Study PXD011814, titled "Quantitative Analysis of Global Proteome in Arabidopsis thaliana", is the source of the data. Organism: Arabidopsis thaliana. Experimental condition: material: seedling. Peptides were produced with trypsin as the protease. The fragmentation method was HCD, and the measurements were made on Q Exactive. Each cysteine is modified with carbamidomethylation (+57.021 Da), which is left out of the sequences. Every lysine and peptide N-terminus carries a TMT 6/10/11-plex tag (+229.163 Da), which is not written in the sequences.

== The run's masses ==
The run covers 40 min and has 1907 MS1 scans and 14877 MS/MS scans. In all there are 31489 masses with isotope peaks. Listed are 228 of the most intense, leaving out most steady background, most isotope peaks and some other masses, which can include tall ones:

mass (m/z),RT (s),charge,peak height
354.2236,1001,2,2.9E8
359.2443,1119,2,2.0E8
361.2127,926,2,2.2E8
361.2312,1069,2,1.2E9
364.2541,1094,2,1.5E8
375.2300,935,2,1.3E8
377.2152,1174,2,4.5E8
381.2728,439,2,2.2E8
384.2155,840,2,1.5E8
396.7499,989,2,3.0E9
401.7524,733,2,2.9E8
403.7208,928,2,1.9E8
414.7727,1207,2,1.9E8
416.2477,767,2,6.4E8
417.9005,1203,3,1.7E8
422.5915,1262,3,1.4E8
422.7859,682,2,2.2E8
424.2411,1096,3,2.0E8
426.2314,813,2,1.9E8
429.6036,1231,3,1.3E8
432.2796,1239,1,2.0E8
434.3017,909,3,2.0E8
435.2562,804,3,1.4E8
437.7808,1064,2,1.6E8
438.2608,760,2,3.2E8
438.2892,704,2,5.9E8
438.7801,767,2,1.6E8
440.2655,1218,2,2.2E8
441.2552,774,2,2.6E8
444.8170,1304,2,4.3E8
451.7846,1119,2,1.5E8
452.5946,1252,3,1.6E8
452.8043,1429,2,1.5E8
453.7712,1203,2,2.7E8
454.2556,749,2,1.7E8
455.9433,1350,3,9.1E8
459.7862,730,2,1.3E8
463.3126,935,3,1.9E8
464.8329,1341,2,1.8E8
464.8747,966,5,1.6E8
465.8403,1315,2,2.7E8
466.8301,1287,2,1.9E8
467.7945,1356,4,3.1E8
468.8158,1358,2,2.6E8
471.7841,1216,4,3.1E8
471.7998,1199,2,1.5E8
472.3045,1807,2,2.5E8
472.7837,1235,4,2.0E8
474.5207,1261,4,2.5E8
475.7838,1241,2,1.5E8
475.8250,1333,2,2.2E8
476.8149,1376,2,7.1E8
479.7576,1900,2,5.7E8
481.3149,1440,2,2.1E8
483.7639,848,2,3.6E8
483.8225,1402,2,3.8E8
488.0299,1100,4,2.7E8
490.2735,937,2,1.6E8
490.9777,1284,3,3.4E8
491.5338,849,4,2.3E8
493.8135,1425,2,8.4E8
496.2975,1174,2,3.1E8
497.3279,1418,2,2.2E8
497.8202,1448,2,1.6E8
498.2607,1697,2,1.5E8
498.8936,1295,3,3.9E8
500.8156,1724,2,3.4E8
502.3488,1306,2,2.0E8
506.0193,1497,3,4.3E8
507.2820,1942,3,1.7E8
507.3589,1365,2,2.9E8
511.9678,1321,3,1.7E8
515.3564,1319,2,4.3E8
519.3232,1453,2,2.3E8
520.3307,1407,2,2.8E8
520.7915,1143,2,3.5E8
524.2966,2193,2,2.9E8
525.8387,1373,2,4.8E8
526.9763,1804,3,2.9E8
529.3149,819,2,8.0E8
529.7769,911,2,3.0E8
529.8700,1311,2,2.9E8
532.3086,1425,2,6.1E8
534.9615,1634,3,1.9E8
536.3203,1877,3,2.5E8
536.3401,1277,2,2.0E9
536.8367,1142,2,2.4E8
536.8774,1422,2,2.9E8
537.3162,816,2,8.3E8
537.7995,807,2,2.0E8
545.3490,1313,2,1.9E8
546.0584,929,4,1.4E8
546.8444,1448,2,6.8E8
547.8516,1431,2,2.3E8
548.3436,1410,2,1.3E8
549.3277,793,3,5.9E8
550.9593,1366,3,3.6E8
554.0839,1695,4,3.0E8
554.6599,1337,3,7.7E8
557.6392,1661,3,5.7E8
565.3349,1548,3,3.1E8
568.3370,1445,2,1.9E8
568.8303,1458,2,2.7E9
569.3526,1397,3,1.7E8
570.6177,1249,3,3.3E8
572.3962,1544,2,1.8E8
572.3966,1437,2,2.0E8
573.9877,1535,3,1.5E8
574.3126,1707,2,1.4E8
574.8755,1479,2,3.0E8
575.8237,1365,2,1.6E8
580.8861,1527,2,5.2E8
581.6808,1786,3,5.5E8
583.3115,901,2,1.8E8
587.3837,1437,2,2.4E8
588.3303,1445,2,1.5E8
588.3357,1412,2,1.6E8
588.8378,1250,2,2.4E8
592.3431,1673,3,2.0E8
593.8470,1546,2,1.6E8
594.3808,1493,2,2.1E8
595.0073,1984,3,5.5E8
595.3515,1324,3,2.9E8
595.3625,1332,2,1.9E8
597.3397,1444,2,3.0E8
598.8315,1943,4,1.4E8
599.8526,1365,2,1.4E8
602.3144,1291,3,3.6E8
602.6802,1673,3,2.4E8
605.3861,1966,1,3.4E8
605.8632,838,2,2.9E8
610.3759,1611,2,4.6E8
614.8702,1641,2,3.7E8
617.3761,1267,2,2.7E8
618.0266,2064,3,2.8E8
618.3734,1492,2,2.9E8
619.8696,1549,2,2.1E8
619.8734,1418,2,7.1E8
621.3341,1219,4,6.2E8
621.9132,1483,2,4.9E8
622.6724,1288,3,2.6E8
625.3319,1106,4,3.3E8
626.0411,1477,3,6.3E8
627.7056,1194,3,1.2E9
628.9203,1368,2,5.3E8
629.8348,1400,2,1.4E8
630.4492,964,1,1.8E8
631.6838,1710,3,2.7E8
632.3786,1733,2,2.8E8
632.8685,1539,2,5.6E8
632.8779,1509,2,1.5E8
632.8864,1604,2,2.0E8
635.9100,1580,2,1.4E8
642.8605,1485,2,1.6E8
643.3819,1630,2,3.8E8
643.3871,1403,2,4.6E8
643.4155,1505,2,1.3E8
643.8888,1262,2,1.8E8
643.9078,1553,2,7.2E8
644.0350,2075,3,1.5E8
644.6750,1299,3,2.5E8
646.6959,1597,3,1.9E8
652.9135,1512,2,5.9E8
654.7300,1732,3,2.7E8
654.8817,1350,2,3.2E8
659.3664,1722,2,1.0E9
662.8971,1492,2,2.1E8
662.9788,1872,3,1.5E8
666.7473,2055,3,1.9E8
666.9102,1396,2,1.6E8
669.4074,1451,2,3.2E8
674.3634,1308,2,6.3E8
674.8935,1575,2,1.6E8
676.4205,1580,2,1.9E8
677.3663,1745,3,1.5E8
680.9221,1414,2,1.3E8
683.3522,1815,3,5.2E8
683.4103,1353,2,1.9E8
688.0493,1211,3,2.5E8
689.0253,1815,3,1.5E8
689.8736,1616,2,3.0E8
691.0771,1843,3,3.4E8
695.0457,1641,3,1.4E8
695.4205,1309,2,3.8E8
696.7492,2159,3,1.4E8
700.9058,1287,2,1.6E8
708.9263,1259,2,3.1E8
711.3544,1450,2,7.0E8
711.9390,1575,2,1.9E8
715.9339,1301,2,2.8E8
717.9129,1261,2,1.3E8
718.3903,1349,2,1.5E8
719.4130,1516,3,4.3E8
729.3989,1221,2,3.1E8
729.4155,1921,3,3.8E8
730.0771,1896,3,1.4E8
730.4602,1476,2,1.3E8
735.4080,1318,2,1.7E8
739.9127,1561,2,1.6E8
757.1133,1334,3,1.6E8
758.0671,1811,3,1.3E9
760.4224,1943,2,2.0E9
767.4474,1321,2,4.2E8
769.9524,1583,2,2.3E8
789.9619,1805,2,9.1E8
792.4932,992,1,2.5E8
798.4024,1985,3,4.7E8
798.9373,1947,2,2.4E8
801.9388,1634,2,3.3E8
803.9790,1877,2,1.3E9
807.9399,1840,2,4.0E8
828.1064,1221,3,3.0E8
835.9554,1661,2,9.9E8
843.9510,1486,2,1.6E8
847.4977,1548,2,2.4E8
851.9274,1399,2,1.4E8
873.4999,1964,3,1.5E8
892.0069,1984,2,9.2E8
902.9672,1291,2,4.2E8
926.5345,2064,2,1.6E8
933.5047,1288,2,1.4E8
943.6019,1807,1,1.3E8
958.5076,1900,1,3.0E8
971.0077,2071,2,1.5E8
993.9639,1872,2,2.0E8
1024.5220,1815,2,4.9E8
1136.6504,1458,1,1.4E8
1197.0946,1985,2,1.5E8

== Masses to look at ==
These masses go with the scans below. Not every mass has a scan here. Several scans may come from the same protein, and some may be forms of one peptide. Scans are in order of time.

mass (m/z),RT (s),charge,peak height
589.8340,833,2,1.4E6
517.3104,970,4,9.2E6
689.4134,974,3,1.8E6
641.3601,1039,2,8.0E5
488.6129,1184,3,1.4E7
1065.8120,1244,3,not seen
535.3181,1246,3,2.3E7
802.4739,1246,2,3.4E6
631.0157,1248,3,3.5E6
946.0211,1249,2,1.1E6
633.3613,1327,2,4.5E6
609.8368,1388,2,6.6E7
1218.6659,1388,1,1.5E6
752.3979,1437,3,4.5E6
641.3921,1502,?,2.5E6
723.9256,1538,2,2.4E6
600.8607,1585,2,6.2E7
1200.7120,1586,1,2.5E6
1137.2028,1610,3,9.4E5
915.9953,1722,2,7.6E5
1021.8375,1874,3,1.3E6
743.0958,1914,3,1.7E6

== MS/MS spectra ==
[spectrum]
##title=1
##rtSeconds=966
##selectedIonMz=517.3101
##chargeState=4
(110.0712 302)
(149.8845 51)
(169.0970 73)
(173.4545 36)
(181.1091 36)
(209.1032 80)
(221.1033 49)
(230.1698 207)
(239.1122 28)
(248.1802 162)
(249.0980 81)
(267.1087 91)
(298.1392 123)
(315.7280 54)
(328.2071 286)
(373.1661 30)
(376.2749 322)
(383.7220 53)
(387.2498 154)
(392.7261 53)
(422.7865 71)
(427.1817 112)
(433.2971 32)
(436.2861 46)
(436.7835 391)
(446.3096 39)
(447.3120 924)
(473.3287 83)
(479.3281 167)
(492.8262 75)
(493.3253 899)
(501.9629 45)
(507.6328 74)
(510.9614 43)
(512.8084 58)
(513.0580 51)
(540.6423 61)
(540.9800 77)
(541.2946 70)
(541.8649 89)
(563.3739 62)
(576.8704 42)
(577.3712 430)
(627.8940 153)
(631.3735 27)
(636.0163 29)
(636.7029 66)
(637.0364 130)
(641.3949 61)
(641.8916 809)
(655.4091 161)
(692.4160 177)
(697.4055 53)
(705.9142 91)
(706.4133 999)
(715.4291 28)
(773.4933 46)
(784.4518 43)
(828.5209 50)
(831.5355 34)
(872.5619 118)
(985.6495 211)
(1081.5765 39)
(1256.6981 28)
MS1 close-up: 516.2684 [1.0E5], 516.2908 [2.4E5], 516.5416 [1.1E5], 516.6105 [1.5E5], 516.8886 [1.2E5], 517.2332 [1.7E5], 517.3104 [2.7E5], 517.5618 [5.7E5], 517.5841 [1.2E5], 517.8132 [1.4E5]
Peptide call: GKEVIPAEEHAAK
Chance of being right: 99%
Also possible: none close
Source protein: Carboxyvinyl-carboxyphosphonate phosphorylmutase, chloroplastic (AN1_LOCUS2281, A0A5S9VFC2)
Explained peaks:
m/z 110.0712: imm H
m/z 169.0970: PA internal
m/z 181.1091: HA-CO internal
m/z 209.1032: HA internal
m/z 230.1698: cleaved tag
m/z 239.1122: EH-CO internal
m/z 249.0980: EH-H2O internal
m/z 267.1087: EH internal
m/z 298.1392: PAE internal
m/z 328.2071: y4++
m/z 376.2749: y1
m/z 383.7220: y5-H2O++
m/z 387.2498: b3++
m/z 392.7261: y5++
m/z 427.1817: PAEE internal
m/z 436.7835: b4++
m/z 447.3120: y2
m/z 493.3253: b5++
m/z 512.8084: precursor-H2O++++
m/z 513.0580: precursor-NH3++++
m/z 540.6423: b11+++
m/z 540.9800: b11+++ isotope
m/z 541.2946: y8++
m/z 577.3712: b7++
m/z 641.8916: b8++
m/z 655.4091: y4
m/z 697.4055: b9-H2O++
m/z 706.4133: b9++
m/z 773.4933: b3
m/z 784.4518: y5
m/z 872.5619: b4
m/z 985.6495: b5
m/z 1081.5765: y8

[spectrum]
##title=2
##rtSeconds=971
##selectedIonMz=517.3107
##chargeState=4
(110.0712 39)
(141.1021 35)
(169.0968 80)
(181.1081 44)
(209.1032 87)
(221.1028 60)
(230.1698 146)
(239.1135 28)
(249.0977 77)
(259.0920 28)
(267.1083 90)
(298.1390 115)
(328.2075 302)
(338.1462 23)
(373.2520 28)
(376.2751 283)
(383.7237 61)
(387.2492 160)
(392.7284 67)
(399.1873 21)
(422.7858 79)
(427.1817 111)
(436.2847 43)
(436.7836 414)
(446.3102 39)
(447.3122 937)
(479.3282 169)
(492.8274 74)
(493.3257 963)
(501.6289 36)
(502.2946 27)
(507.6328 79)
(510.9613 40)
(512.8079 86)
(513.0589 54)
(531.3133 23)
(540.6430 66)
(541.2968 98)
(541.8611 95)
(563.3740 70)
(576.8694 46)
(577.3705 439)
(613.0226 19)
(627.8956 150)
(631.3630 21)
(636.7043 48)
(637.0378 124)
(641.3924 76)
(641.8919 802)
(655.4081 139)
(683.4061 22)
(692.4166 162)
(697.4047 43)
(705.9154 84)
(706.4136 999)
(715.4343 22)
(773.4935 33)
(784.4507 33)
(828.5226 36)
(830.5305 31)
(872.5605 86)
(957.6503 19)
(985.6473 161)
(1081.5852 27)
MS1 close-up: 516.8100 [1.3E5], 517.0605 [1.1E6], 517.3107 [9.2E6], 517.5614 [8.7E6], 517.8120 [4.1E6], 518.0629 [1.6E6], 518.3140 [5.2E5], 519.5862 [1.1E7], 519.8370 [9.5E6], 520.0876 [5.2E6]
Same precursor as scan 1 and at about the same time. Shared peaks include scan 1's y1, y2, y4, y4++, y5, y5++, y8 and y8++.
Peptide call: GKEVIPAEEHAAK
Chance of being right: 99%
Also possible: none close
Source protein: Carboxyvinyl-carboxyphosphonate phosphorylmutase, chloroplastic (AN1_LOCUS2281, A0A5S9VFC2)
Explained peaks:
m/z 110.0712: imm H
m/z 141.1021: PA-CO internal
m/z 169.0968: PA internal
m/z 181.1081: HA-CO internal
m/z 209.1032: HA internal
m/z 230.1698: cleaved tag
m/z 239.1135: EH-CO internal
m/z 249.0977: EH-H2O internal
m/z 259.0920: EE internal
m/z 267.1083: EH internal
m/z 298.1390: PAE internal
m/z 328.2075: y4++
m/z 338.1462: EHA internal
m/z 376.2751: y1
m/z 383.7237: y5-H2O++
m/z 387.2492: b3++
m/z 392.7284: y5++
m/z 427.1817: PAEE internal
m/z 436.7836: b4++
m/z 447.3122: y2
m/z 493.3257: b5++
m/z 512.8079: precursor-H2O++++
m/z 513.0589: precursor-NH3++++
m/z 540.6430: b11+++
m/z 541.2968: y8++
m/z 577.3705: b7++
m/z 641.8919: b8++
m/z 655.4081: y4
m/z 697.4047: b9-H2O++
m/z 706.4136: b9++
m/z 773.4935: b3
m/z 784.4507: y5
m/z 872.5605: b4
m/z 957.6503: a5
m/z 985.6473: b5
m/z 1081.5852: y8

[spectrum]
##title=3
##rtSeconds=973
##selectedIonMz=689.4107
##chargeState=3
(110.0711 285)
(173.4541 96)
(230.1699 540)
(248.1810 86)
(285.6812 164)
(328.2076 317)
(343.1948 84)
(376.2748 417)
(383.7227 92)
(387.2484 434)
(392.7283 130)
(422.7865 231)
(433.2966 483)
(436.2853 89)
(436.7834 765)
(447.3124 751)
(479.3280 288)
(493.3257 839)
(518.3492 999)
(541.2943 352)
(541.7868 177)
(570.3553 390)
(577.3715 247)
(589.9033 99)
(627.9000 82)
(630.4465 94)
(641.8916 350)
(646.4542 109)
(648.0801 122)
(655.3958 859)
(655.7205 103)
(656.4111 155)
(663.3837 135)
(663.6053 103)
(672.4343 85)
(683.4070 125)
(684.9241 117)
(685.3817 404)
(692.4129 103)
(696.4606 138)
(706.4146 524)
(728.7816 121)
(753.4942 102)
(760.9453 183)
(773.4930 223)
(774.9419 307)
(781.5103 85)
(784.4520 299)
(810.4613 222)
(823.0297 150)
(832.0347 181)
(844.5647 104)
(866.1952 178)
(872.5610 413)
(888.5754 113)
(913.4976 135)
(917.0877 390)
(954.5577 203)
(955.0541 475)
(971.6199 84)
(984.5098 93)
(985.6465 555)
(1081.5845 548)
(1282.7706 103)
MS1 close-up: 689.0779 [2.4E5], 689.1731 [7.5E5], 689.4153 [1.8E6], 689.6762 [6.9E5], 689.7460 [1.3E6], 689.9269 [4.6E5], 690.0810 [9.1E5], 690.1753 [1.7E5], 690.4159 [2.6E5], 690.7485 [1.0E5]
Same neutral mass as scan 1, at another charge and at about the same time. Recurring here: that scan's b9++, y1, y2, y4++, y5, y5++, y8 and y8++.
Peptide call: GKEVIPAEEHAAK
Chance of being right: 99%
Also possible: none close
Source protein: Carboxyvinyl-carboxyphosphonate phosphorylmutase, chloroplastic (AN1_LOCUS2281, A0A5S9VFC2)
Explained peaks:
m/z 110.0711: imm H
m/z 230.1699: cleaved tag
m/z 328.2076: y4++
m/z 376.2748: y1
m/z 383.7227: y5-H2O++
m/z 387.2484: b3++
m/z 392.7283: y5++
m/z 436.7834: b4++
m/z 447.3124: y2
m/z 493.3257: b5++
m/z 518.3492: y3
m/z 541.2943: y8++
m/z 577.3715: b7++
m/z 641.8916: b8++
m/z 683.4070: precursor-H2O+++
m/z 706.4146: b9++
m/z 773.4930: b3
m/z 774.9419: b10++
m/z 784.4520: y5
m/z 810.4613: b11++
m/z 844.5647: a4
m/z 872.5610: b4
m/z 913.4976: y6
m/z 985.6465: b5
m/z 1081.5845: y8
m/z 1282.7706: b8

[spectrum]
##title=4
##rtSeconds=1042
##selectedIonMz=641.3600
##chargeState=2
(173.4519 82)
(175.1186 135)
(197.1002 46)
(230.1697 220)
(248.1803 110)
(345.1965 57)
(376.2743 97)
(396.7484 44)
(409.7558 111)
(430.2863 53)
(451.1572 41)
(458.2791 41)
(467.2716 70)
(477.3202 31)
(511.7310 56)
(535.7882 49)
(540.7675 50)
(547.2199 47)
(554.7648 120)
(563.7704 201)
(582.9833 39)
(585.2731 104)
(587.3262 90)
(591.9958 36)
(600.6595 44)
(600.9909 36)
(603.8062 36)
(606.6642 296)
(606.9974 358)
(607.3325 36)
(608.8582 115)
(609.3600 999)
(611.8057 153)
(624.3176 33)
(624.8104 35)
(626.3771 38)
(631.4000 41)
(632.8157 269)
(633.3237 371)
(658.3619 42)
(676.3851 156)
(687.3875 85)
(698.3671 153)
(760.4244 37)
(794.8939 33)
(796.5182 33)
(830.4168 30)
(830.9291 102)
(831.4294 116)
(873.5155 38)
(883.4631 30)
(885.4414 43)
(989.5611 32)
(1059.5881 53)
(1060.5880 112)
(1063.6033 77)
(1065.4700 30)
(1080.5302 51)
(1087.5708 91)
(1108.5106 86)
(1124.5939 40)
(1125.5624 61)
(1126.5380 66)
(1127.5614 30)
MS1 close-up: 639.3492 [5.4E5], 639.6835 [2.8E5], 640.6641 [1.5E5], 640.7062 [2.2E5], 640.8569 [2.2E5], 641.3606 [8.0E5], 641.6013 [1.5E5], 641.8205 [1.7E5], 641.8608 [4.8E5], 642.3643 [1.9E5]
Peptide call: DLEAM[+15.9949]TK
Chance of being right: 90%
Also possible: none close
Source protein: Plant UBX domain-containing protein 1 (PUX1, Q9LK22)
Explained peaks:
m/z 230.1697: cleaved tag
m/z 345.1965: b1
m/z 376.2743: y1
m/z 430.2863: a2
m/z 458.2791: b2
m/z 477.3202: y2
m/z 587.3262: b3
m/z 607.3325: y3-NH3
m/z 609.3600: precursor-CH4SO++
m/z 631.4000: y4-CH4SO
m/z 658.3619: b4

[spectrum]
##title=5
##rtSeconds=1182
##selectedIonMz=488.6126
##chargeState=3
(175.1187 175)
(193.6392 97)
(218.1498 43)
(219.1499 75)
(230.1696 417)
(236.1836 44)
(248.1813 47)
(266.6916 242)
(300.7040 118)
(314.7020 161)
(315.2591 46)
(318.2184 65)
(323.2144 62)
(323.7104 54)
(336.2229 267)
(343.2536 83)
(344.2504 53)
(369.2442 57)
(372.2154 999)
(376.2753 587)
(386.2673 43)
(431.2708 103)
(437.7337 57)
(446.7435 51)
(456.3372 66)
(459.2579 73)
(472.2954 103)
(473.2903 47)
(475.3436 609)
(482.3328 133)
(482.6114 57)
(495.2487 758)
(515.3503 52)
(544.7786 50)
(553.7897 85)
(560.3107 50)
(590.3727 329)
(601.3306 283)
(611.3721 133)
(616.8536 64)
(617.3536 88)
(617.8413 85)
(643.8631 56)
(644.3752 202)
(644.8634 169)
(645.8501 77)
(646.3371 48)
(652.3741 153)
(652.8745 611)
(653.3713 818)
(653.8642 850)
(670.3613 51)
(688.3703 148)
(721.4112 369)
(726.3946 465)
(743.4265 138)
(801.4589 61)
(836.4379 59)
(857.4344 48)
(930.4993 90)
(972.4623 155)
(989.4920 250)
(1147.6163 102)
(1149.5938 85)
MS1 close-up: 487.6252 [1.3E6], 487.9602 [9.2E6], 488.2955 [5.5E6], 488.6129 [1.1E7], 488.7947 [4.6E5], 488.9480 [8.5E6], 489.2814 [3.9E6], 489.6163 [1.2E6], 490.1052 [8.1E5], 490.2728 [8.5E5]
Peptide call: RLEDMDVK
Chance of being right: 99%
Also possible: none close
Source protein: 4-hydroxy-3-methylbut-2-enyl diphosphate reductase, chloroplastic (ISPH, Q94B35)
Explained peaks:
m/z 193.6392: b1++
m/z 230.1696: cleaved tag
m/z 314.7020: b3++
m/z 372.2154: b4++
m/z 376.2753: y1
m/z 386.2673: b1
m/z 437.7337: b5++
m/z 475.3436: y2
m/z 482.3328: b2-NH3
m/z 482.6114: precursor-H2O+++
m/z 495.2487: b6++
m/z 544.7786: b7++
m/z 590.3727: y3
m/z 611.3721: b3-NH3
m/z 721.4112: y4
m/z 726.3946: b4-NH3
m/z 743.4265: b4
m/z 836.4379: y5
m/z 857.4344: b5-NH3
m/z 972.4623: b6-NH3
m/z 989.4920: b6

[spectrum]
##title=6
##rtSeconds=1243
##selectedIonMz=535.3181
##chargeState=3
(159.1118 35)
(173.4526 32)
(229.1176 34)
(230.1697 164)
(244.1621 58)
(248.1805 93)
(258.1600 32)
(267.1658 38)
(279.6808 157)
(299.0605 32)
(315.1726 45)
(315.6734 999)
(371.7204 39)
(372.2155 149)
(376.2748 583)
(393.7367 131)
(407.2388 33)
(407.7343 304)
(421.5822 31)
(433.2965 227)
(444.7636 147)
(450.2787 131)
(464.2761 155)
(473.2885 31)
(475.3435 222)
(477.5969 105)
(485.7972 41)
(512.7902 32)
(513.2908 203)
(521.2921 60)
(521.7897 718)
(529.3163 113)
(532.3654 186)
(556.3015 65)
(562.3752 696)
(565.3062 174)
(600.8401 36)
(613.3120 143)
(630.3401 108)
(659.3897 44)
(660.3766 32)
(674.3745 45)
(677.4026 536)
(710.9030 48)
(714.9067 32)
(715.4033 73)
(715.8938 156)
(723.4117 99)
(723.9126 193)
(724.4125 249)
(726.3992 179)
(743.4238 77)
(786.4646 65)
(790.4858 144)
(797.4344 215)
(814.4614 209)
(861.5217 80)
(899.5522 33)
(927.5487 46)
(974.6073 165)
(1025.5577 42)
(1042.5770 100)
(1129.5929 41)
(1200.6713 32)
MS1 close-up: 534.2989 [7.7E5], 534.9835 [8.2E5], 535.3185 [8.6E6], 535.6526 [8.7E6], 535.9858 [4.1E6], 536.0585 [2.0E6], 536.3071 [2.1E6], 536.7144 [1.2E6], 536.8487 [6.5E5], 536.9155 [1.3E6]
Peptide call: REDLALDSVK
Chance of being right: 99%
Also possible: none close
Source protein: DEAD-box ATP-dependent RNA helicase 38 (RH38, Q93ZG7)
Explained peaks:
m/z 229.1176: DL internal
m/z 230.1697: cleaved tag
m/z 258.1600: b2++
m/z 315.6734: b3++
m/z 372.2155: b4++
m/z 376.2748: y1
m/z 407.7343: b5++
m/z 464.2761: b6++
m/z 475.3435: y2
m/z 521.7897: b7++
m/z 529.3163: precursor-H2O+++
m/z 556.3015: b8-H2O++
m/z 562.3752: y3
m/z 565.3062: b8++
m/z 600.8401: y9-H2O++
m/z 613.3120: b3-NH3
m/z 630.3401: b3
m/z 659.3897: y4-H2O
m/z 660.3766: y4-NH3
m/z 677.4026: y4
m/z 726.3992: b4-NH3
m/z 743.4238: b4
m/z 786.4646: a5
m/z 790.4858: y5
m/z 797.4344: b5-NH3
m/z 814.4614: b5
m/z 861.5217: y6
m/z 899.5522: a6
m/z 927.5487: b6
m/z 974.6073: y7
m/z 1042.5770: b7
m/z 1200.6713: y9-H2O

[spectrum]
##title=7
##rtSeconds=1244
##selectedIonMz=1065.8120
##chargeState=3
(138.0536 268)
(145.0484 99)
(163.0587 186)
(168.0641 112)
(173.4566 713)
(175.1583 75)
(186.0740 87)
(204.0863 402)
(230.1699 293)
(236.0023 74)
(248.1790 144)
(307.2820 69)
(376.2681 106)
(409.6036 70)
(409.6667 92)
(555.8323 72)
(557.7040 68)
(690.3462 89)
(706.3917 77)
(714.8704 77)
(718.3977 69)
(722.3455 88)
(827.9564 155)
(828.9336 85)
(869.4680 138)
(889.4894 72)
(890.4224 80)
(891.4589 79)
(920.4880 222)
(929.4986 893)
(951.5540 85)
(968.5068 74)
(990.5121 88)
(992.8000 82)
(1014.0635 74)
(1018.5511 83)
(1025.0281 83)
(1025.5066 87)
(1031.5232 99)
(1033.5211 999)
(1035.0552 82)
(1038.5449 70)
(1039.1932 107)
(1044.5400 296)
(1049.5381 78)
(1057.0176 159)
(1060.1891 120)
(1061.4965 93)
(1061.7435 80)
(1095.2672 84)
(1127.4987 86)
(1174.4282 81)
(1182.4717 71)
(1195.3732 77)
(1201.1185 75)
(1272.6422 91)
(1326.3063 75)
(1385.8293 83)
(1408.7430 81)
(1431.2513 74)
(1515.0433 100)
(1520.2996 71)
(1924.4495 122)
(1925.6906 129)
Peptide call: no confident match

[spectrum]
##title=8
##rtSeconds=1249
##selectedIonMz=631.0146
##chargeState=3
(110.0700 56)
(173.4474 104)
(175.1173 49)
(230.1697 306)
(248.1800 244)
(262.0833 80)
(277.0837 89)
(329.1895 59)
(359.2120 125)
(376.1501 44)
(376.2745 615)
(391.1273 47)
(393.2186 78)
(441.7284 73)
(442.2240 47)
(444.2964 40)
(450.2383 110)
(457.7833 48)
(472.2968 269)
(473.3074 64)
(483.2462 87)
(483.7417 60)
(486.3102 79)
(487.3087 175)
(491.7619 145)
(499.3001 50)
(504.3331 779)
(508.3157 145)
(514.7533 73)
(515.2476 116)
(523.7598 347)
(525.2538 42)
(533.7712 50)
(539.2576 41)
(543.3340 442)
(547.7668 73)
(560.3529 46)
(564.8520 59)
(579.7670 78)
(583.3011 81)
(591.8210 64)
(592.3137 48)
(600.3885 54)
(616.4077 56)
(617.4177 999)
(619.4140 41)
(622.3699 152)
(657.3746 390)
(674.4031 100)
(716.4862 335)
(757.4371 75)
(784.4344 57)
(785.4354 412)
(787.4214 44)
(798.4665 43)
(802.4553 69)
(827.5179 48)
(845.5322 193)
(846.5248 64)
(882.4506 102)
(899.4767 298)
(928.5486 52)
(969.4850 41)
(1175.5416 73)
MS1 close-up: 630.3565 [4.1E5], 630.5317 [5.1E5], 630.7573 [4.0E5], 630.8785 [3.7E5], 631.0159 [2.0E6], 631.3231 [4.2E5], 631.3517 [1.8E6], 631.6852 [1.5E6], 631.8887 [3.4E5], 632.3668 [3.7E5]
Peptide call: ELANQNM[+15.9949]EVLQK
Chance of being right: 99%
Also possible: none close
Source protein: DEAD-box ATP-dependent RNA helicase 38 (RH38, Q93ZG7)
Explained peaks:
m/z 230.1697: cleaved tag
m/z 262.0833: NM[+15.9949] internal
m/z 277.0837: M[+15.9949]E internal
m/z 359.2120: b1
m/z 376.1501: M[+15.9949]EV internal
m/z 376.2745: y1
m/z 391.1273: NM[+15.9949]E internal
m/z 444.2964: a2
m/z 450.2383: y9+++
m/z 472.2968: b2
m/z 487.3087: y2-NH3
m/z 504.3331: y2
m/z 543.3340: b3
m/z 600.3885: y3-NH3
m/z 617.4177: y3
m/z 657.3746: b4
m/z 716.4862: y4
m/z 757.4371: a5
m/z 785.4354: b5
m/z 827.5179: y5-H2O
m/z 845.5322: y5
m/z 882.4506: b6-NH3
m/z 899.4767: b6

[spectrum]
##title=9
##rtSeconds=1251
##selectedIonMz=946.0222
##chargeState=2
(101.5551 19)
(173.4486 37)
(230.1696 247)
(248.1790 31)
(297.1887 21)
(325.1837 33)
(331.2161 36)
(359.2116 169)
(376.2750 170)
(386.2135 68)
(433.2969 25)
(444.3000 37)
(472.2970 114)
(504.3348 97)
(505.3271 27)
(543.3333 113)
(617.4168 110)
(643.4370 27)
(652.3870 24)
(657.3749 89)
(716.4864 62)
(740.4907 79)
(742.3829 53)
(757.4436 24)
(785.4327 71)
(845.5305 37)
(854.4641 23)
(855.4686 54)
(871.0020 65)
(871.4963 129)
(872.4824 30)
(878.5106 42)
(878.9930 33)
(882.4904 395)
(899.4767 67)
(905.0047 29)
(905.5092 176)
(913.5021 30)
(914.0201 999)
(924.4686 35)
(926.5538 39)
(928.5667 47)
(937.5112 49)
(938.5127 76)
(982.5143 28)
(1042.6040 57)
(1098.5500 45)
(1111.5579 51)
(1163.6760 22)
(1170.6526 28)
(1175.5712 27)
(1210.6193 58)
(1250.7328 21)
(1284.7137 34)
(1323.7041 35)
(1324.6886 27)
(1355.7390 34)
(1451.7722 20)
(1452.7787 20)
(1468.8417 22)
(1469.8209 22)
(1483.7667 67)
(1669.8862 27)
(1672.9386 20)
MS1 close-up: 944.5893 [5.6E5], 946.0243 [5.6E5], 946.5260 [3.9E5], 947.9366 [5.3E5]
The same neutral mass as scan 8, at another charge and at about the same time. Shared peaks include scan 8's b4, b5, b6, y1, y2, y3, y4 and y5.
Peptide call: ELANQNM[+15.9949]EVLQK
Chance of being right: 99%
Also possible: none close
Source protein: DEAD-box ATP-dependent RNA helicase 38 (RH38, Q93ZG7)
Explained peaks:
m/z 230.1696: cleaved tag
m/z 331.2161: a1
m/z 359.2116: b1
m/z 376.2750: y1
m/z 444.3000: a2
m/z 472.2970: b2
m/z 504.3348: y2
m/z 543.3333: b3
m/z 617.4168: y3
m/z 657.3749: b4
m/z 716.4864: y4
m/z 757.4436: a5
m/z 785.4327: b5
m/z 845.5305: y5
m/z 899.4767: b6
m/z 914.0201: precursor-CH4SO++
m/z 928.5667: y6-CH4SO
m/z 937.5112: precursor-NH3++
m/z 982.5143: b7-CH4SO
m/z 1042.6040: y7-CH4SO
m/z 1111.5579: b8-CH4SO
m/z 1210.6193: b9-CH4SO
m/z 1284.7137: y9-CH4SO
m/z 1323.7041: b10-CH4SO
m/z 1355.7390: y10-CH4SO
m/z 1451.7722: b11-CH4SO
m/z 1452.7787: b11-CH4SO isotope

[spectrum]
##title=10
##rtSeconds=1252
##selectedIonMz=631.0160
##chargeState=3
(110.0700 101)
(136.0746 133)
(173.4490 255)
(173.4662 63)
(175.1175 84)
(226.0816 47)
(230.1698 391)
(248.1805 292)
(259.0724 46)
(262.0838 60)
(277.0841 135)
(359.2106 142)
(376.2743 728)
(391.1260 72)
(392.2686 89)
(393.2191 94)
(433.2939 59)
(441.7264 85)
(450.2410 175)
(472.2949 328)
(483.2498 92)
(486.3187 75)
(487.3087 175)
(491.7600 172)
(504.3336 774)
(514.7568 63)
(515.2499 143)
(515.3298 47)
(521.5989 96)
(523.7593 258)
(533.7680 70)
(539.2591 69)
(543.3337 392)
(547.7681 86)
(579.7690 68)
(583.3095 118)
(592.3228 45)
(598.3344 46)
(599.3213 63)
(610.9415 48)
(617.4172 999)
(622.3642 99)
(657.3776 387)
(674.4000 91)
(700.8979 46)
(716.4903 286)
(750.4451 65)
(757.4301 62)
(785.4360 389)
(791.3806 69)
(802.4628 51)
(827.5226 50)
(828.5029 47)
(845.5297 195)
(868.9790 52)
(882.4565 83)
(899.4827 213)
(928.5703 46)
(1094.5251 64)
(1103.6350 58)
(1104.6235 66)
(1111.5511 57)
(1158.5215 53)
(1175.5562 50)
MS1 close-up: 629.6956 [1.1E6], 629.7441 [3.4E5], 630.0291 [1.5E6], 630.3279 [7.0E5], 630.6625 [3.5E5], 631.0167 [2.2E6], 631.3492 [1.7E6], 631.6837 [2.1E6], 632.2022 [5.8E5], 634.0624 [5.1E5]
The same neutral mass as scan 9, in a different charge state and at about the same time. Recurring here: scan 9's b4, b5, b6, y1, y2, y3, y4 and y5.
Peptide call: ELANQNM[+15.9949]EVLQK
Chance of being right: 99%
Also possible: none close
Source protein: DEAD-box ATP-dependent RNA helicase 38 (RH38, Q93ZG7)
Explained peaks:
m/z 230.1698: cleaved tag
m/z 259.0724: M[+15.9949]E-H2O internal
m/z 262.0838: NM[+15.9949] internal
m/z 277.0841: M[+15.9949]E internal
m/z 359.2106: b1
m/z 376.2743: y1
m/z 391.1260: NM[+15.9949]E internal
m/z 450.2410: y9+++
m/z 472.2949: b2
m/z 487.3087: y2-NH3
m/z 504.3336: y2
m/z 543.3337: b3
m/z 617.4172: y3
m/z 657.3776: b4
m/z 716.4903: y4
m/z 785.4360: b5
m/z 827.5226: y5-H2O
m/z 828.5029: y5-NH3
m/z 845.5297: y5
m/z 882.4565: b6-NH3
m/z 899.4827: b6
m/z 928.5703: y6-CH4SO
m/z 1111.5511: b8-CH4SO
m/z 1158.5215: b8-NH3
m/z 1175.5562: b8

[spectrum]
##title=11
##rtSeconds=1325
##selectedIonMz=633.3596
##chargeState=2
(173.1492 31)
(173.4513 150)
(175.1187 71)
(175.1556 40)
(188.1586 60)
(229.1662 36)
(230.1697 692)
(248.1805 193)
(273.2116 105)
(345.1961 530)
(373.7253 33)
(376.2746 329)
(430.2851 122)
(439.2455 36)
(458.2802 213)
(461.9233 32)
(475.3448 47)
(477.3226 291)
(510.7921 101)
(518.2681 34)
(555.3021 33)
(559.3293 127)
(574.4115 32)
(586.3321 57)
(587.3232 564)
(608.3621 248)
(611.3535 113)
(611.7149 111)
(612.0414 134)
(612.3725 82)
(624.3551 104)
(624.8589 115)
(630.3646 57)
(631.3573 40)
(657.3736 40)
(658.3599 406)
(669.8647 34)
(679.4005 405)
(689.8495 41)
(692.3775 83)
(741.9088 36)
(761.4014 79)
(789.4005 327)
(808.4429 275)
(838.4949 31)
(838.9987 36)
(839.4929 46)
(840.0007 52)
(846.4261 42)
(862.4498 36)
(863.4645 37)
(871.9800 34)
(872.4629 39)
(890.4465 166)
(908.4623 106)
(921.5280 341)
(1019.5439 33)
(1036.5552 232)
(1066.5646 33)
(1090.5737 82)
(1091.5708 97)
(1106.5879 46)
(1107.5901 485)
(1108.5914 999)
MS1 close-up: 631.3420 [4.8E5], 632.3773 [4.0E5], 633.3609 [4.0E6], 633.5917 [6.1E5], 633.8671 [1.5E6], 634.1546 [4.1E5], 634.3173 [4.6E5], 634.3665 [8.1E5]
Relative to scan 4, this peptide measures about 16.00 Da lighter. Shared peaks include scan 4's b1, b2, b3, b4, y1 and y2.
Peptide call: DLEAMTK
Chance of being right: 99%
Also possible: none close
Source protein: Plant UBX domain-containing protein 1 (PUX1, Q9LK22)
Explained peaks:
m/z 230.1697: cleaved tag
m/z 345.1961: b1
m/z 376.2746: y1
m/z 430.2851: a2
m/z 458.2802: b2
m/z 477.3226: y2
m/z 559.3293: a3
m/z 587.3232: b3
m/z 608.3621: y3
m/z 624.3551: precursor-H2O++
m/z 624.8589: precursor-H2O++ isotope
m/z 630.3646: a4
m/z 658.3599: b4
m/z 679.4005: y4
m/z 761.4014: a5
m/z 789.4005: b5
m/z 808.4429: y5
m/z 862.4498: a6
m/z 890.4465: b6
m/z 921.5280: y6

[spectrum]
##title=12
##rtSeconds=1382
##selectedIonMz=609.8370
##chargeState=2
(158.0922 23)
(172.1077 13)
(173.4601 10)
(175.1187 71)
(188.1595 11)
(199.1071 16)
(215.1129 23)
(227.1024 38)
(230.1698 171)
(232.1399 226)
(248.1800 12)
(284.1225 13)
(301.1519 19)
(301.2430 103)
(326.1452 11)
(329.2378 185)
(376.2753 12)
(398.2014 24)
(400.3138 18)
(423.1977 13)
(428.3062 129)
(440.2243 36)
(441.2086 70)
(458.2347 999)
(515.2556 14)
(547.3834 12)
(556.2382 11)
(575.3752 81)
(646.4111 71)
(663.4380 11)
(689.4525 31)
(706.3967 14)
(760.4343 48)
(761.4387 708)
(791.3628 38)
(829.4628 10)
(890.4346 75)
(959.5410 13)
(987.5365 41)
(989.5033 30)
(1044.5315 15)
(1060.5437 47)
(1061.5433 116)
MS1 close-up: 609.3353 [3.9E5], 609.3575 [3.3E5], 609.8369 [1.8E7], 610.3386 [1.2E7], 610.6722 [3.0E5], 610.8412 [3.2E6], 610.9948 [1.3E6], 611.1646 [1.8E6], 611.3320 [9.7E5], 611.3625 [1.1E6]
Peptide call: VVFADPEGR
Chance of being right: 99%
Also possible: none close
Source protein: RRM domain-containing protein (AXX17_At2g31980, A0A178W0G5)
Explained peaks:
m/z 158.0922: y1-NH3
m/z 175.1187: y1
m/z 199.1071: PE-CO internal
m/z 215.1129: y2-NH3
m/z 227.1024: PE internal
m/z 230.1698: cleaved tag
m/z 232.1399: y2
m/z 284.1225: ADP internal
m/z 301.2430: a1
m/z 329.2378: b1
m/z 400.3138: a2
m/z 428.3062: b2
m/z 440.2243: y4-H2O
m/z 441.2086: y4-NH3
m/z 458.2347: y4
m/z 547.3834: a3
m/z 556.2382: y5-NH3
m/z 575.3752: b3
m/z 646.4111: b4
m/z 761.4387: b5
m/z 791.3628: y7
m/z 890.4346: y8
m/z 959.5410: a7
m/z 987.5365: b7

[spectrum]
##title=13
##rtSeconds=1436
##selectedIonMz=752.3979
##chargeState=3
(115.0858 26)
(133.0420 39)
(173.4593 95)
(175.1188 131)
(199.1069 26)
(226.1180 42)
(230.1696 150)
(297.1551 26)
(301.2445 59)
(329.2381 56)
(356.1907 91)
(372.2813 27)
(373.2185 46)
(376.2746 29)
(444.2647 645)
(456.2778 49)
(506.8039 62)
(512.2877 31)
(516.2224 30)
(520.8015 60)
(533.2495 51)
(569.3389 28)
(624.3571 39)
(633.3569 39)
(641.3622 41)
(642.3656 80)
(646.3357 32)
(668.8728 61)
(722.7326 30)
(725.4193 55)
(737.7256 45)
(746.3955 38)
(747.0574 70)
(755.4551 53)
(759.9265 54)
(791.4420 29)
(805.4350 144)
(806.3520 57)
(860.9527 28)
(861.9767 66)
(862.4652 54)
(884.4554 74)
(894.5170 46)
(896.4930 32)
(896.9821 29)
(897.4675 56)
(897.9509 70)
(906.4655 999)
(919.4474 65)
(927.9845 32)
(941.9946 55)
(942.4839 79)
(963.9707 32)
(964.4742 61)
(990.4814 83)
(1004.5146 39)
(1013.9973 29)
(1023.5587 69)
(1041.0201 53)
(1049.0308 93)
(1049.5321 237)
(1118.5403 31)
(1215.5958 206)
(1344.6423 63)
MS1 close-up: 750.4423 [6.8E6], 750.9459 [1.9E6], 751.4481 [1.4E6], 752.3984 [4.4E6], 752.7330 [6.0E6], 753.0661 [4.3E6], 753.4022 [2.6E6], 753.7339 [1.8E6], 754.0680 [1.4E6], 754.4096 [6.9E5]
Peptide call: VDPTLREPQALCICPTR
Chance of being right: 99%
Also possible: none close
Source protein: DEAD-box ATP-dependent RNA helicase 38 (RH38, Q93ZG7)
Explained peaks:
m/z 133.0420: imm C(cam)
m/z 175.1188: y1
m/z 199.1069: PT internal
m/z 226.1180: PQ internal
m/z 230.1696: cleaved tag
m/z 297.1551: PQA internal
m/z 301.2445: a1
m/z 329.2381: b1
m/z 356.1907: y3-NH3
m/z 373.2185: y3
m/z 444.2647: b2
m/z 456.2778: b6++
m/z 512.2877: b7-NH3++
m/z 516.2224: y4-NH3
m/z 520.8015: b7++
m/z 533.2495: y4
m/z 624.3571: b4-H2O
m/z 633.3569: b9++
m/z 642.3656: b4
m/z 646.3357: y5
m/z 668.8728: b10++
m/z 725.4193: b11++
m/z 746.3955: precursor-H2O+++
m/z 755.4551: b5
m/z 805.4350: b12++
m/z 806.3520: y6
m/z 861.9767: b13++
m/z 894.5170: b6-NH3
m/z 897.4675: y15-H2O++
m/z 897.9509: y15-NH3++
m/z 906.4655: y15++
m/z 919.4474: y7
m/z 941.9946: b14++
m/z 963.9707: y16++
m/z 964.4742: y16++ isotope
m/z 990.4814: y8
m/z 1023.5587: b7-NH3
m/z 1041.0201: b16++
m/z 1118.5403: y9
m/z 1215.5958: y10
m/z 1344.6423: y11

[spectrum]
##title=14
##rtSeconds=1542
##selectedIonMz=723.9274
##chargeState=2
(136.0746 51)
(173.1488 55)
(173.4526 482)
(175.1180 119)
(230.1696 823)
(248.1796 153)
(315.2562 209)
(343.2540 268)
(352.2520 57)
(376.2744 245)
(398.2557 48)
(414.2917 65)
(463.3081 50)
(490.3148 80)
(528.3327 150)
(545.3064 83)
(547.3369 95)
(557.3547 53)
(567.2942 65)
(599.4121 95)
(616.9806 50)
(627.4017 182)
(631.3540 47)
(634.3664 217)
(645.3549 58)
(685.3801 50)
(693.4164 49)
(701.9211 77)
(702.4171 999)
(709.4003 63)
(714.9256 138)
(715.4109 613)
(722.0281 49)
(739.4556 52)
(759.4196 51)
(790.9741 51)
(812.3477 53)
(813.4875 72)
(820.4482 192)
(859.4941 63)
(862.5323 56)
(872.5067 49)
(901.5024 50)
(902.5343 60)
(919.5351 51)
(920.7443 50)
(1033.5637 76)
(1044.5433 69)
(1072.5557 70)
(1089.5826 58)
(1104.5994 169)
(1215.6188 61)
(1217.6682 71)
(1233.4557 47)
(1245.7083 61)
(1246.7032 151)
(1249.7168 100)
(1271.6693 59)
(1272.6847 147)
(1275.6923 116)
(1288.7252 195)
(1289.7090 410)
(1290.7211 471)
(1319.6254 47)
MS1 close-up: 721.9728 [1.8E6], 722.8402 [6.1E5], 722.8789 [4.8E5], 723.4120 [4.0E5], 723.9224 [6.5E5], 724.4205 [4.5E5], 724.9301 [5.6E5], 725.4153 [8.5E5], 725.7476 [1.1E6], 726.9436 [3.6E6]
Peptide call: IANVWSGNK
Chance of being right: 99%
Also possible: none close
Source protein: BRISC and BRCA1-A complex member 2 (MDH9.17, Q5XF81)
Explained peaks:
m/z 230.1696: cleaved tag
m/z 315.2562: a1
m/z 343.2540: b1
m/z 376.2744: y1
m/z 414.2917: b2
m/z 490.3148: y2
m/z 528.3327: b3
m/z 547.3369: y3
m/z 627.4017: b4
m/z 634.3664: y4
m/z 714.9256: precursor-H2O++
m/z 715.4109: precursor-NH3++
m/z 813.4875: b5
m/z 820.4482: y5
m/z 901.5024: y6-H2O
m/z 1033.5637: y7
m/z 1104.5994: y8

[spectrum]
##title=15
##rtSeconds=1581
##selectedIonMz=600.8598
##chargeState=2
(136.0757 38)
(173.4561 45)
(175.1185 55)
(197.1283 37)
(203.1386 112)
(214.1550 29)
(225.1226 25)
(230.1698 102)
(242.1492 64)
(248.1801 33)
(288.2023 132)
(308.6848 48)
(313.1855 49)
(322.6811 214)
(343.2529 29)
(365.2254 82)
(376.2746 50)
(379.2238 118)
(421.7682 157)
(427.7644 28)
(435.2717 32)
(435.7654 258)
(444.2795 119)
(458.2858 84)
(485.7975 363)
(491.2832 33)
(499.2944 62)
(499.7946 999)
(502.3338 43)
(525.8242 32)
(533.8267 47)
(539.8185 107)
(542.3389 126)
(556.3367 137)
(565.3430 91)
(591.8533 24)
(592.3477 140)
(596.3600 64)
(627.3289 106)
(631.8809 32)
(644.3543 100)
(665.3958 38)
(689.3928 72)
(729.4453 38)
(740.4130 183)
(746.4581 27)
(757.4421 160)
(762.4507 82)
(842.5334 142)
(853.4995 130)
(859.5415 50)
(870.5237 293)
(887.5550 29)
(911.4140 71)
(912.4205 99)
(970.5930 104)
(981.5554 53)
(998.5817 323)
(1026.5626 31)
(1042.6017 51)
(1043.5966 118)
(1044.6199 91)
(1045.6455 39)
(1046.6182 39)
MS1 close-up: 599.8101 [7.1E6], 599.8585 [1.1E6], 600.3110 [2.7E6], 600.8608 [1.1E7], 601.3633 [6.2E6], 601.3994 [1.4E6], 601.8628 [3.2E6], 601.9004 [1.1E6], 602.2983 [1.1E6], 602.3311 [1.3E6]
Peptide call: REELLQLA
Chance of being right: 95%
Also possible: none close
Source protein: 4-hydroxy-3-methylbut-2-enyl diphosphate reductase, chloroplastic (ISPH, Q94B35)
Explained peaks:
m/z 203.1386: y2
m/z 214.1550: LQ-CO internal
m/z 230.1698: cleaved tag
m/z 242.1492: LQ internal
m/z 313.1855: y3-H2O
m/z 379.2238: b4++
m/z 435.7654: b5++
m/z 444.2795: y4
m/z 491.2832: b6-NH3++
m/z 499.7946: b6++
m/z 556.3367: b7++
m/z 591.8533: precursor-H2O++
m/z 592.3477: precursor-NH3++
m/z 627.3289: b3-NH3
m/z 644.3543: b3
m/z 729.4453: a4
m/z 740.4130: b4-NH3
m/z 757.4421: b4
m/z 842.5334: a5
m/z 853.4995: b5-NH3
m/z 870.5237: b5
m/z 970.5930: a6
m/z 981.5554: b6-NH3
m/z 998.5817: b6

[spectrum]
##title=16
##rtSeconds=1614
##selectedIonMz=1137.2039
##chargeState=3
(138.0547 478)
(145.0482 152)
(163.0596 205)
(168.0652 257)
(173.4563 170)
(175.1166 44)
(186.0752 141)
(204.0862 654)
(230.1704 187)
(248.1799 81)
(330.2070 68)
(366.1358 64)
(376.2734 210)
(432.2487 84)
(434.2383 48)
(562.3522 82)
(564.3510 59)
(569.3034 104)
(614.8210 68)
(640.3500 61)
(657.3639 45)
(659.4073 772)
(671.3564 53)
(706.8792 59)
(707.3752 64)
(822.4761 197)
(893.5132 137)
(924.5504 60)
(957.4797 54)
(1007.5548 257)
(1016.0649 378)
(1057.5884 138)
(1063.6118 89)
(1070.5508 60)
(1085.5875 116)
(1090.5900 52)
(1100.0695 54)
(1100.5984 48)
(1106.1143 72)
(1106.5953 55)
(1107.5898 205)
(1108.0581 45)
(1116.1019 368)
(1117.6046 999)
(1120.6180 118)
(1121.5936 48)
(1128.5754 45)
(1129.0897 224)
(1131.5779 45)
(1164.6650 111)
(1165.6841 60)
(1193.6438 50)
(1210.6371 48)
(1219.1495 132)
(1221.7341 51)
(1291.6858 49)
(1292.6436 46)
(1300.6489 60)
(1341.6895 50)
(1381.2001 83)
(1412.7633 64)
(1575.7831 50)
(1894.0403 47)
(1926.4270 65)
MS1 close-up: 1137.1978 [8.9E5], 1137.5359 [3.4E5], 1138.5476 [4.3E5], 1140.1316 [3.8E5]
Peptide call: AMHAN[+1378.4757]ITGLAYPWK
Chance of being right: 90%
Also possible: none close
Source protein: Serine carboxypeptidase-like 26 (SCPL26, Q9ZQQ0)
Explained peaks:
m/z 138.0547: HexNAc fragment oxonium
m/z 168.0652: HexNAc-2H2O oxonium
m/z 186.0752: HexNAc-H2O oxonium
m/z 204.0862: HexNAc oxonium
m/z 230.1704: cleaved tag
m/z 330.2070: y3++
m/z 366.1358: HexHexNAc oxonium
m/z 376.2734: y1
m/z 432.2487: b2
m/z 434.2383: b6++
m/z 562.3522: y2
m/z 569.3034: b3
m/z 640.3500: b4
m/z 659.4073: y3
m/z 822.4761: y4
m/z 893.5132: y5
m/z 1016.0649: Y0++
m/z 1063.6118: y7
m/z 1117.6046: Y1++
m/z 1120.6180: b9-H2O
m/z 1121.5936: b9-NH3
m/z 1164.6650: y8
m/z 1219.1495: Y2++
m/z 1381.2001: Y4++

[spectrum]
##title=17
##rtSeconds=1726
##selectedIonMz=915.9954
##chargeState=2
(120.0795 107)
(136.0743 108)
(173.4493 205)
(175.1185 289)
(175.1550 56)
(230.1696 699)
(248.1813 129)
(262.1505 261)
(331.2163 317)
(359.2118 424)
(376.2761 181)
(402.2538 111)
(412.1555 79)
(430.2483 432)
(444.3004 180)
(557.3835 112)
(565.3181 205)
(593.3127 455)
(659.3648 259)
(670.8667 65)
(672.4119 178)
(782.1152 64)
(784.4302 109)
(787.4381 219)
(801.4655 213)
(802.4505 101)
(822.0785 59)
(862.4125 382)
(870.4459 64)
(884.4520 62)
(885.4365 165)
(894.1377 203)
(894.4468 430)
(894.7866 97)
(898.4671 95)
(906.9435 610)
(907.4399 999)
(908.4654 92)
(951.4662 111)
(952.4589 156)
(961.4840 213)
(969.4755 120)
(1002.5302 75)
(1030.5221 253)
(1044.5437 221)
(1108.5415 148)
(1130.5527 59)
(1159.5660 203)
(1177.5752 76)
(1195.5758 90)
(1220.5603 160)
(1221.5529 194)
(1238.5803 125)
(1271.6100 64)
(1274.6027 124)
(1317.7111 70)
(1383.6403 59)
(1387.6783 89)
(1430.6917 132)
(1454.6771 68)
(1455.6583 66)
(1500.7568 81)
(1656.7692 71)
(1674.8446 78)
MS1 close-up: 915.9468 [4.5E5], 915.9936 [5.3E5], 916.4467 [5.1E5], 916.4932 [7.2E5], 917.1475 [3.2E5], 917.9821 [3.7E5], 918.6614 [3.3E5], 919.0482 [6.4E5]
Peptide call: TLIDDENPPVSFVR
Chance of being right: 99%
Also possible: none close
Source protein: COMPASS-like H3K4 histone methylase component WDR5A (WDR5A, Q9M2Z2)
Explained peaks:
m/z 120.0795: imm F
m/z 175.1185: y1
m/z 230.1696: cleaved tag
m/z 331.2163: b1
m/z 444.3004: b2
m/z 557.3835: b3
m/z 672.4119: b4
m/z 784.4302: y7-NH3
m/z 787.4381: b5
m/z 801.4655: y7
m/z 898.4671: b6-H2O
m/z 1002.5302: a7
m/z 1030.5221: b7
m/z 1044.5437: y9
m/z 1159.5660: y10
m/z 1274.6027: y11
m/z 1387.6783: y12
m/z 1500.7568: y13

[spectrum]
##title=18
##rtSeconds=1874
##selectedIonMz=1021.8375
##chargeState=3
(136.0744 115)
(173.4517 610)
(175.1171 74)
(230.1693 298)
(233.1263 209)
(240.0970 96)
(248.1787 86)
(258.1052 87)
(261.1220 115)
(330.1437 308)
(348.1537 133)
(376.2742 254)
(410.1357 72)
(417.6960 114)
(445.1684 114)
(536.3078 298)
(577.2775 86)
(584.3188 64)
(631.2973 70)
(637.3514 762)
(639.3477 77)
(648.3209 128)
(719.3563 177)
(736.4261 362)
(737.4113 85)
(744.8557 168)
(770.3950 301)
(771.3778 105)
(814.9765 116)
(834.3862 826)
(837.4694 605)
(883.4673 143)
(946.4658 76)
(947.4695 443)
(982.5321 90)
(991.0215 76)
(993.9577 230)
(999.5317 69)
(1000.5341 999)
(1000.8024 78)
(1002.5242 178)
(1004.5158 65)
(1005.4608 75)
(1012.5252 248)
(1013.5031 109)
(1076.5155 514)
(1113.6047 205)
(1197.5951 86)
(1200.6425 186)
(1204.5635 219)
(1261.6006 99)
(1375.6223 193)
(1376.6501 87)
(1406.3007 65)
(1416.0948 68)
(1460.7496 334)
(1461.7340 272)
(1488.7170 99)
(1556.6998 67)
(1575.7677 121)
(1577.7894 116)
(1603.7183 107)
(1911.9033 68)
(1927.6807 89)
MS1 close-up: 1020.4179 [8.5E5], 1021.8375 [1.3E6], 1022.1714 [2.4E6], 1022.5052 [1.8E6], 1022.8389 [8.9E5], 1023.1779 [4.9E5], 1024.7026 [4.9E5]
Peptide call: AM[+15.9949]EAADLEQGNIDPYSIYTVTCK
Chance of being right: 99%
Also possible: none close
Source protein: Serine carboxypeptidase-like 26 (SCPL26, Q9ZQQ0)
Explained peaks:
m/z 136.0744: imm Y
m/z 230.1693: cleaved tag
m/z 233.1263: PY-CO internal
m/z 240.0970: EQ-H2O internal
m/z 258.1052: EQ internal
m/z 261.1220: PY internal
m/z 330.1437: PYS-H2O internal
m/z 348.1537: PYS internal
m/z 376.2742: y1
m/z 536.3078: y2
m/z 577.2775: b3
m/z 584.3188: b4-CH4SO
m/z 637.3514: y3
m/z 648.3209: b4
m/z 719.3563: b5
m/z 736.4261: y4
m/z 834.3862: b6
m/z 837.4694: y5
m/z 883.4673: b7-CH4SO
m/z 947.4695: b7
m/z 982.5321: y6-H2O
m/z 1000.5341: y6
m/z 1076.5155: b8
m/z 1113.6047: y7
m/z 1197.5951: b10-CH4SO
m/z 1200.6425: y8
m/z 1204.5635: b9
m/z 1261.6006: b10
m/z 1375.6223: b11
m/z 1460.7496: y10
m/z 1488.7170: b12
m/z 1575.7677: y11
m/z 1603.7183: b13

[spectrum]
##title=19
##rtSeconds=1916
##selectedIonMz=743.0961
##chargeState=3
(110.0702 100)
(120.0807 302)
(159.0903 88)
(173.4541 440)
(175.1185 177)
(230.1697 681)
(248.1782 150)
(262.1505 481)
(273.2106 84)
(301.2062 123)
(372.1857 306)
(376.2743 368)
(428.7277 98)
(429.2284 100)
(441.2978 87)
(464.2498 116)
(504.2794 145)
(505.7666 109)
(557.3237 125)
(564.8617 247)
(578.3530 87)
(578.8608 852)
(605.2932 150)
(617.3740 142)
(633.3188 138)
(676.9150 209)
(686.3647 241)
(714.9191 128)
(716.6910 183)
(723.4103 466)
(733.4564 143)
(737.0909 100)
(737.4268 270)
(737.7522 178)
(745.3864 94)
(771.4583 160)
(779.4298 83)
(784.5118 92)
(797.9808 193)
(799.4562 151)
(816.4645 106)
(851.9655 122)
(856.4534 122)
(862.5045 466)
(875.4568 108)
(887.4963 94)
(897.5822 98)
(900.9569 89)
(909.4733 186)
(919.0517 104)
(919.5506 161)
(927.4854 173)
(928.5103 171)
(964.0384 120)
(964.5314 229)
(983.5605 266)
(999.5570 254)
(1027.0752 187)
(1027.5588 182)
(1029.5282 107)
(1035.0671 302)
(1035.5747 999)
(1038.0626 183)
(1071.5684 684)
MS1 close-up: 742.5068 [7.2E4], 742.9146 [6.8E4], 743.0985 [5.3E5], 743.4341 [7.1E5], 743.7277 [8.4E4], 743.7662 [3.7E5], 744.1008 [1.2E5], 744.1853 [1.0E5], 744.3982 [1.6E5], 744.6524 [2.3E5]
Peptide call: AAANELKPVLEEIESR
Chance of being right: 99%
Also possible: none close
Source protein: Conserved oligomeric Golgi complex subunit 3 (COG3, F4HQ84)
Explained peaks:
m/z 175.1185: y1
m/z 230.1697: cleaved tag
m/z 262.1505: y2
m/z 273.2106: a1
m/z 301.2062: b1
m/z 429.2284: y7-H2O++
m/z 504.2794: y4
m/z 557.3237: b4
m/z 578.8608: b7++
m/z 633.3188: y5
m/z 676.9150: b9++
m/z 686.3647: b5
m/z 714.9191: y10++
m/z 733.4564: b10++
m/z 737.0909: precursor-H2O+++
m/z 737.4268: precursor-NH3+++
m/z 771.4583: y11++
m/z 797.9808: b11++
m/z 799.4562: b6
m/z 862.5045: b12++
m/z 875.4568: y7
m/z 919.0517: b13++
m/z 919.5506: b13++ isotope
m/z 928.5103: y14++
m/z 964.0384: y15++
m/z 964.5314: y15++ isotope
m/z 983.5605: b14++
m/z 1027.0752: b15++
m/z 1071.5684: y9

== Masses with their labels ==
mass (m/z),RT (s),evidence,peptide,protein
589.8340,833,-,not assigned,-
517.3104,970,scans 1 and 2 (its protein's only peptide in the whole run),GKEVIPAEEHAAK,"Carboxyvinyl-carboxyphosphonate phosphorylmutase, chloroplastic (A0A5S9VFC2) (rests on one peptide)"
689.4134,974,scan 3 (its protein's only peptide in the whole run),GKEVIPAEEHAAK,"Carboxyvinyl-carboxyphosphonate phosphorylmutase, chloroplastic (A0A5S9VFC2) (rests on one peptide)"
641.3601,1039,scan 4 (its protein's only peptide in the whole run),DLEAM[+15.9949]TK,PUX1 (rests on one peptide)
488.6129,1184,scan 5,RLEDMDVK,ISPH
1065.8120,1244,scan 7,not assigned,-
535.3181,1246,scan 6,REDLALDSVK,RH38
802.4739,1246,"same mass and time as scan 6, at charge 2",REDLALDSVK,RH38
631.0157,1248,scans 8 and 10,ELANQNM[+15.9949]EVLQK,RH38
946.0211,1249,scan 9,ELANQNM[+15.9949]EVLQK,RH38
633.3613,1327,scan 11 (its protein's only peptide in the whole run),DLEAMTK,PUX1 (rests on one peptide)
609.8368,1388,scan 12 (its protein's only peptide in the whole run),VVFADPEGR,RRM domain-containing protein (A0A178W0G5) (rests on one peptide)
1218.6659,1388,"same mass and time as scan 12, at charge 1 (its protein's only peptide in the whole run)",VVFADPEGR,RRM domain-containing protein (A0A178W0G5) (rests on one peptide)
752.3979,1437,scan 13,VDPTLREPQALCICPTR,RH38
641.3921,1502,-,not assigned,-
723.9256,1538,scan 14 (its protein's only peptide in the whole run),IANVWSGNK,MDH9.17 (rests on one peptide)
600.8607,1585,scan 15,REELLQLA,ISPH
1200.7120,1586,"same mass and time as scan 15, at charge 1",REELLQLA,ISPH
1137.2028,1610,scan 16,AMHAN[+1378.4757]ITGLAYPWK,SCPL26
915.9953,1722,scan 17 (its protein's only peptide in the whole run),TLIDDENPPVSFVR,WDR5A (rests on one peptide)
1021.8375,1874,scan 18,AM[+15.9949]EAADLEQGNIDPYSIYTVTCK,SCPL26
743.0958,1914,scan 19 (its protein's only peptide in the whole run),AAANELKPVLEEIESR,COG3 (rests on one peptide)

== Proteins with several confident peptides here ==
- Scans 5 and 15: 2 peptides of 4-hydroxy-3-methylbut-2-enyl diphosphate reductase, chloroplastic (ISPH, Q94B35). These scans cover residues 159-166 and 459-466 of its 466 residues.
- Scans 6, 8, 9, 10 and 13: 3 peptides of DEAD-box ATP-dependent RNA helicase 38 (RH38, Q93ZG7). These scans cover residues 156-184 and 305-314 of its 496 residues.
- Scans 16 and 18: 2 peptides of Serine carboxypeptidase-like 26 (SCPL26, Q9ZQQ0). These scans cover residues 259-281 and 323-336 of its 452 residues.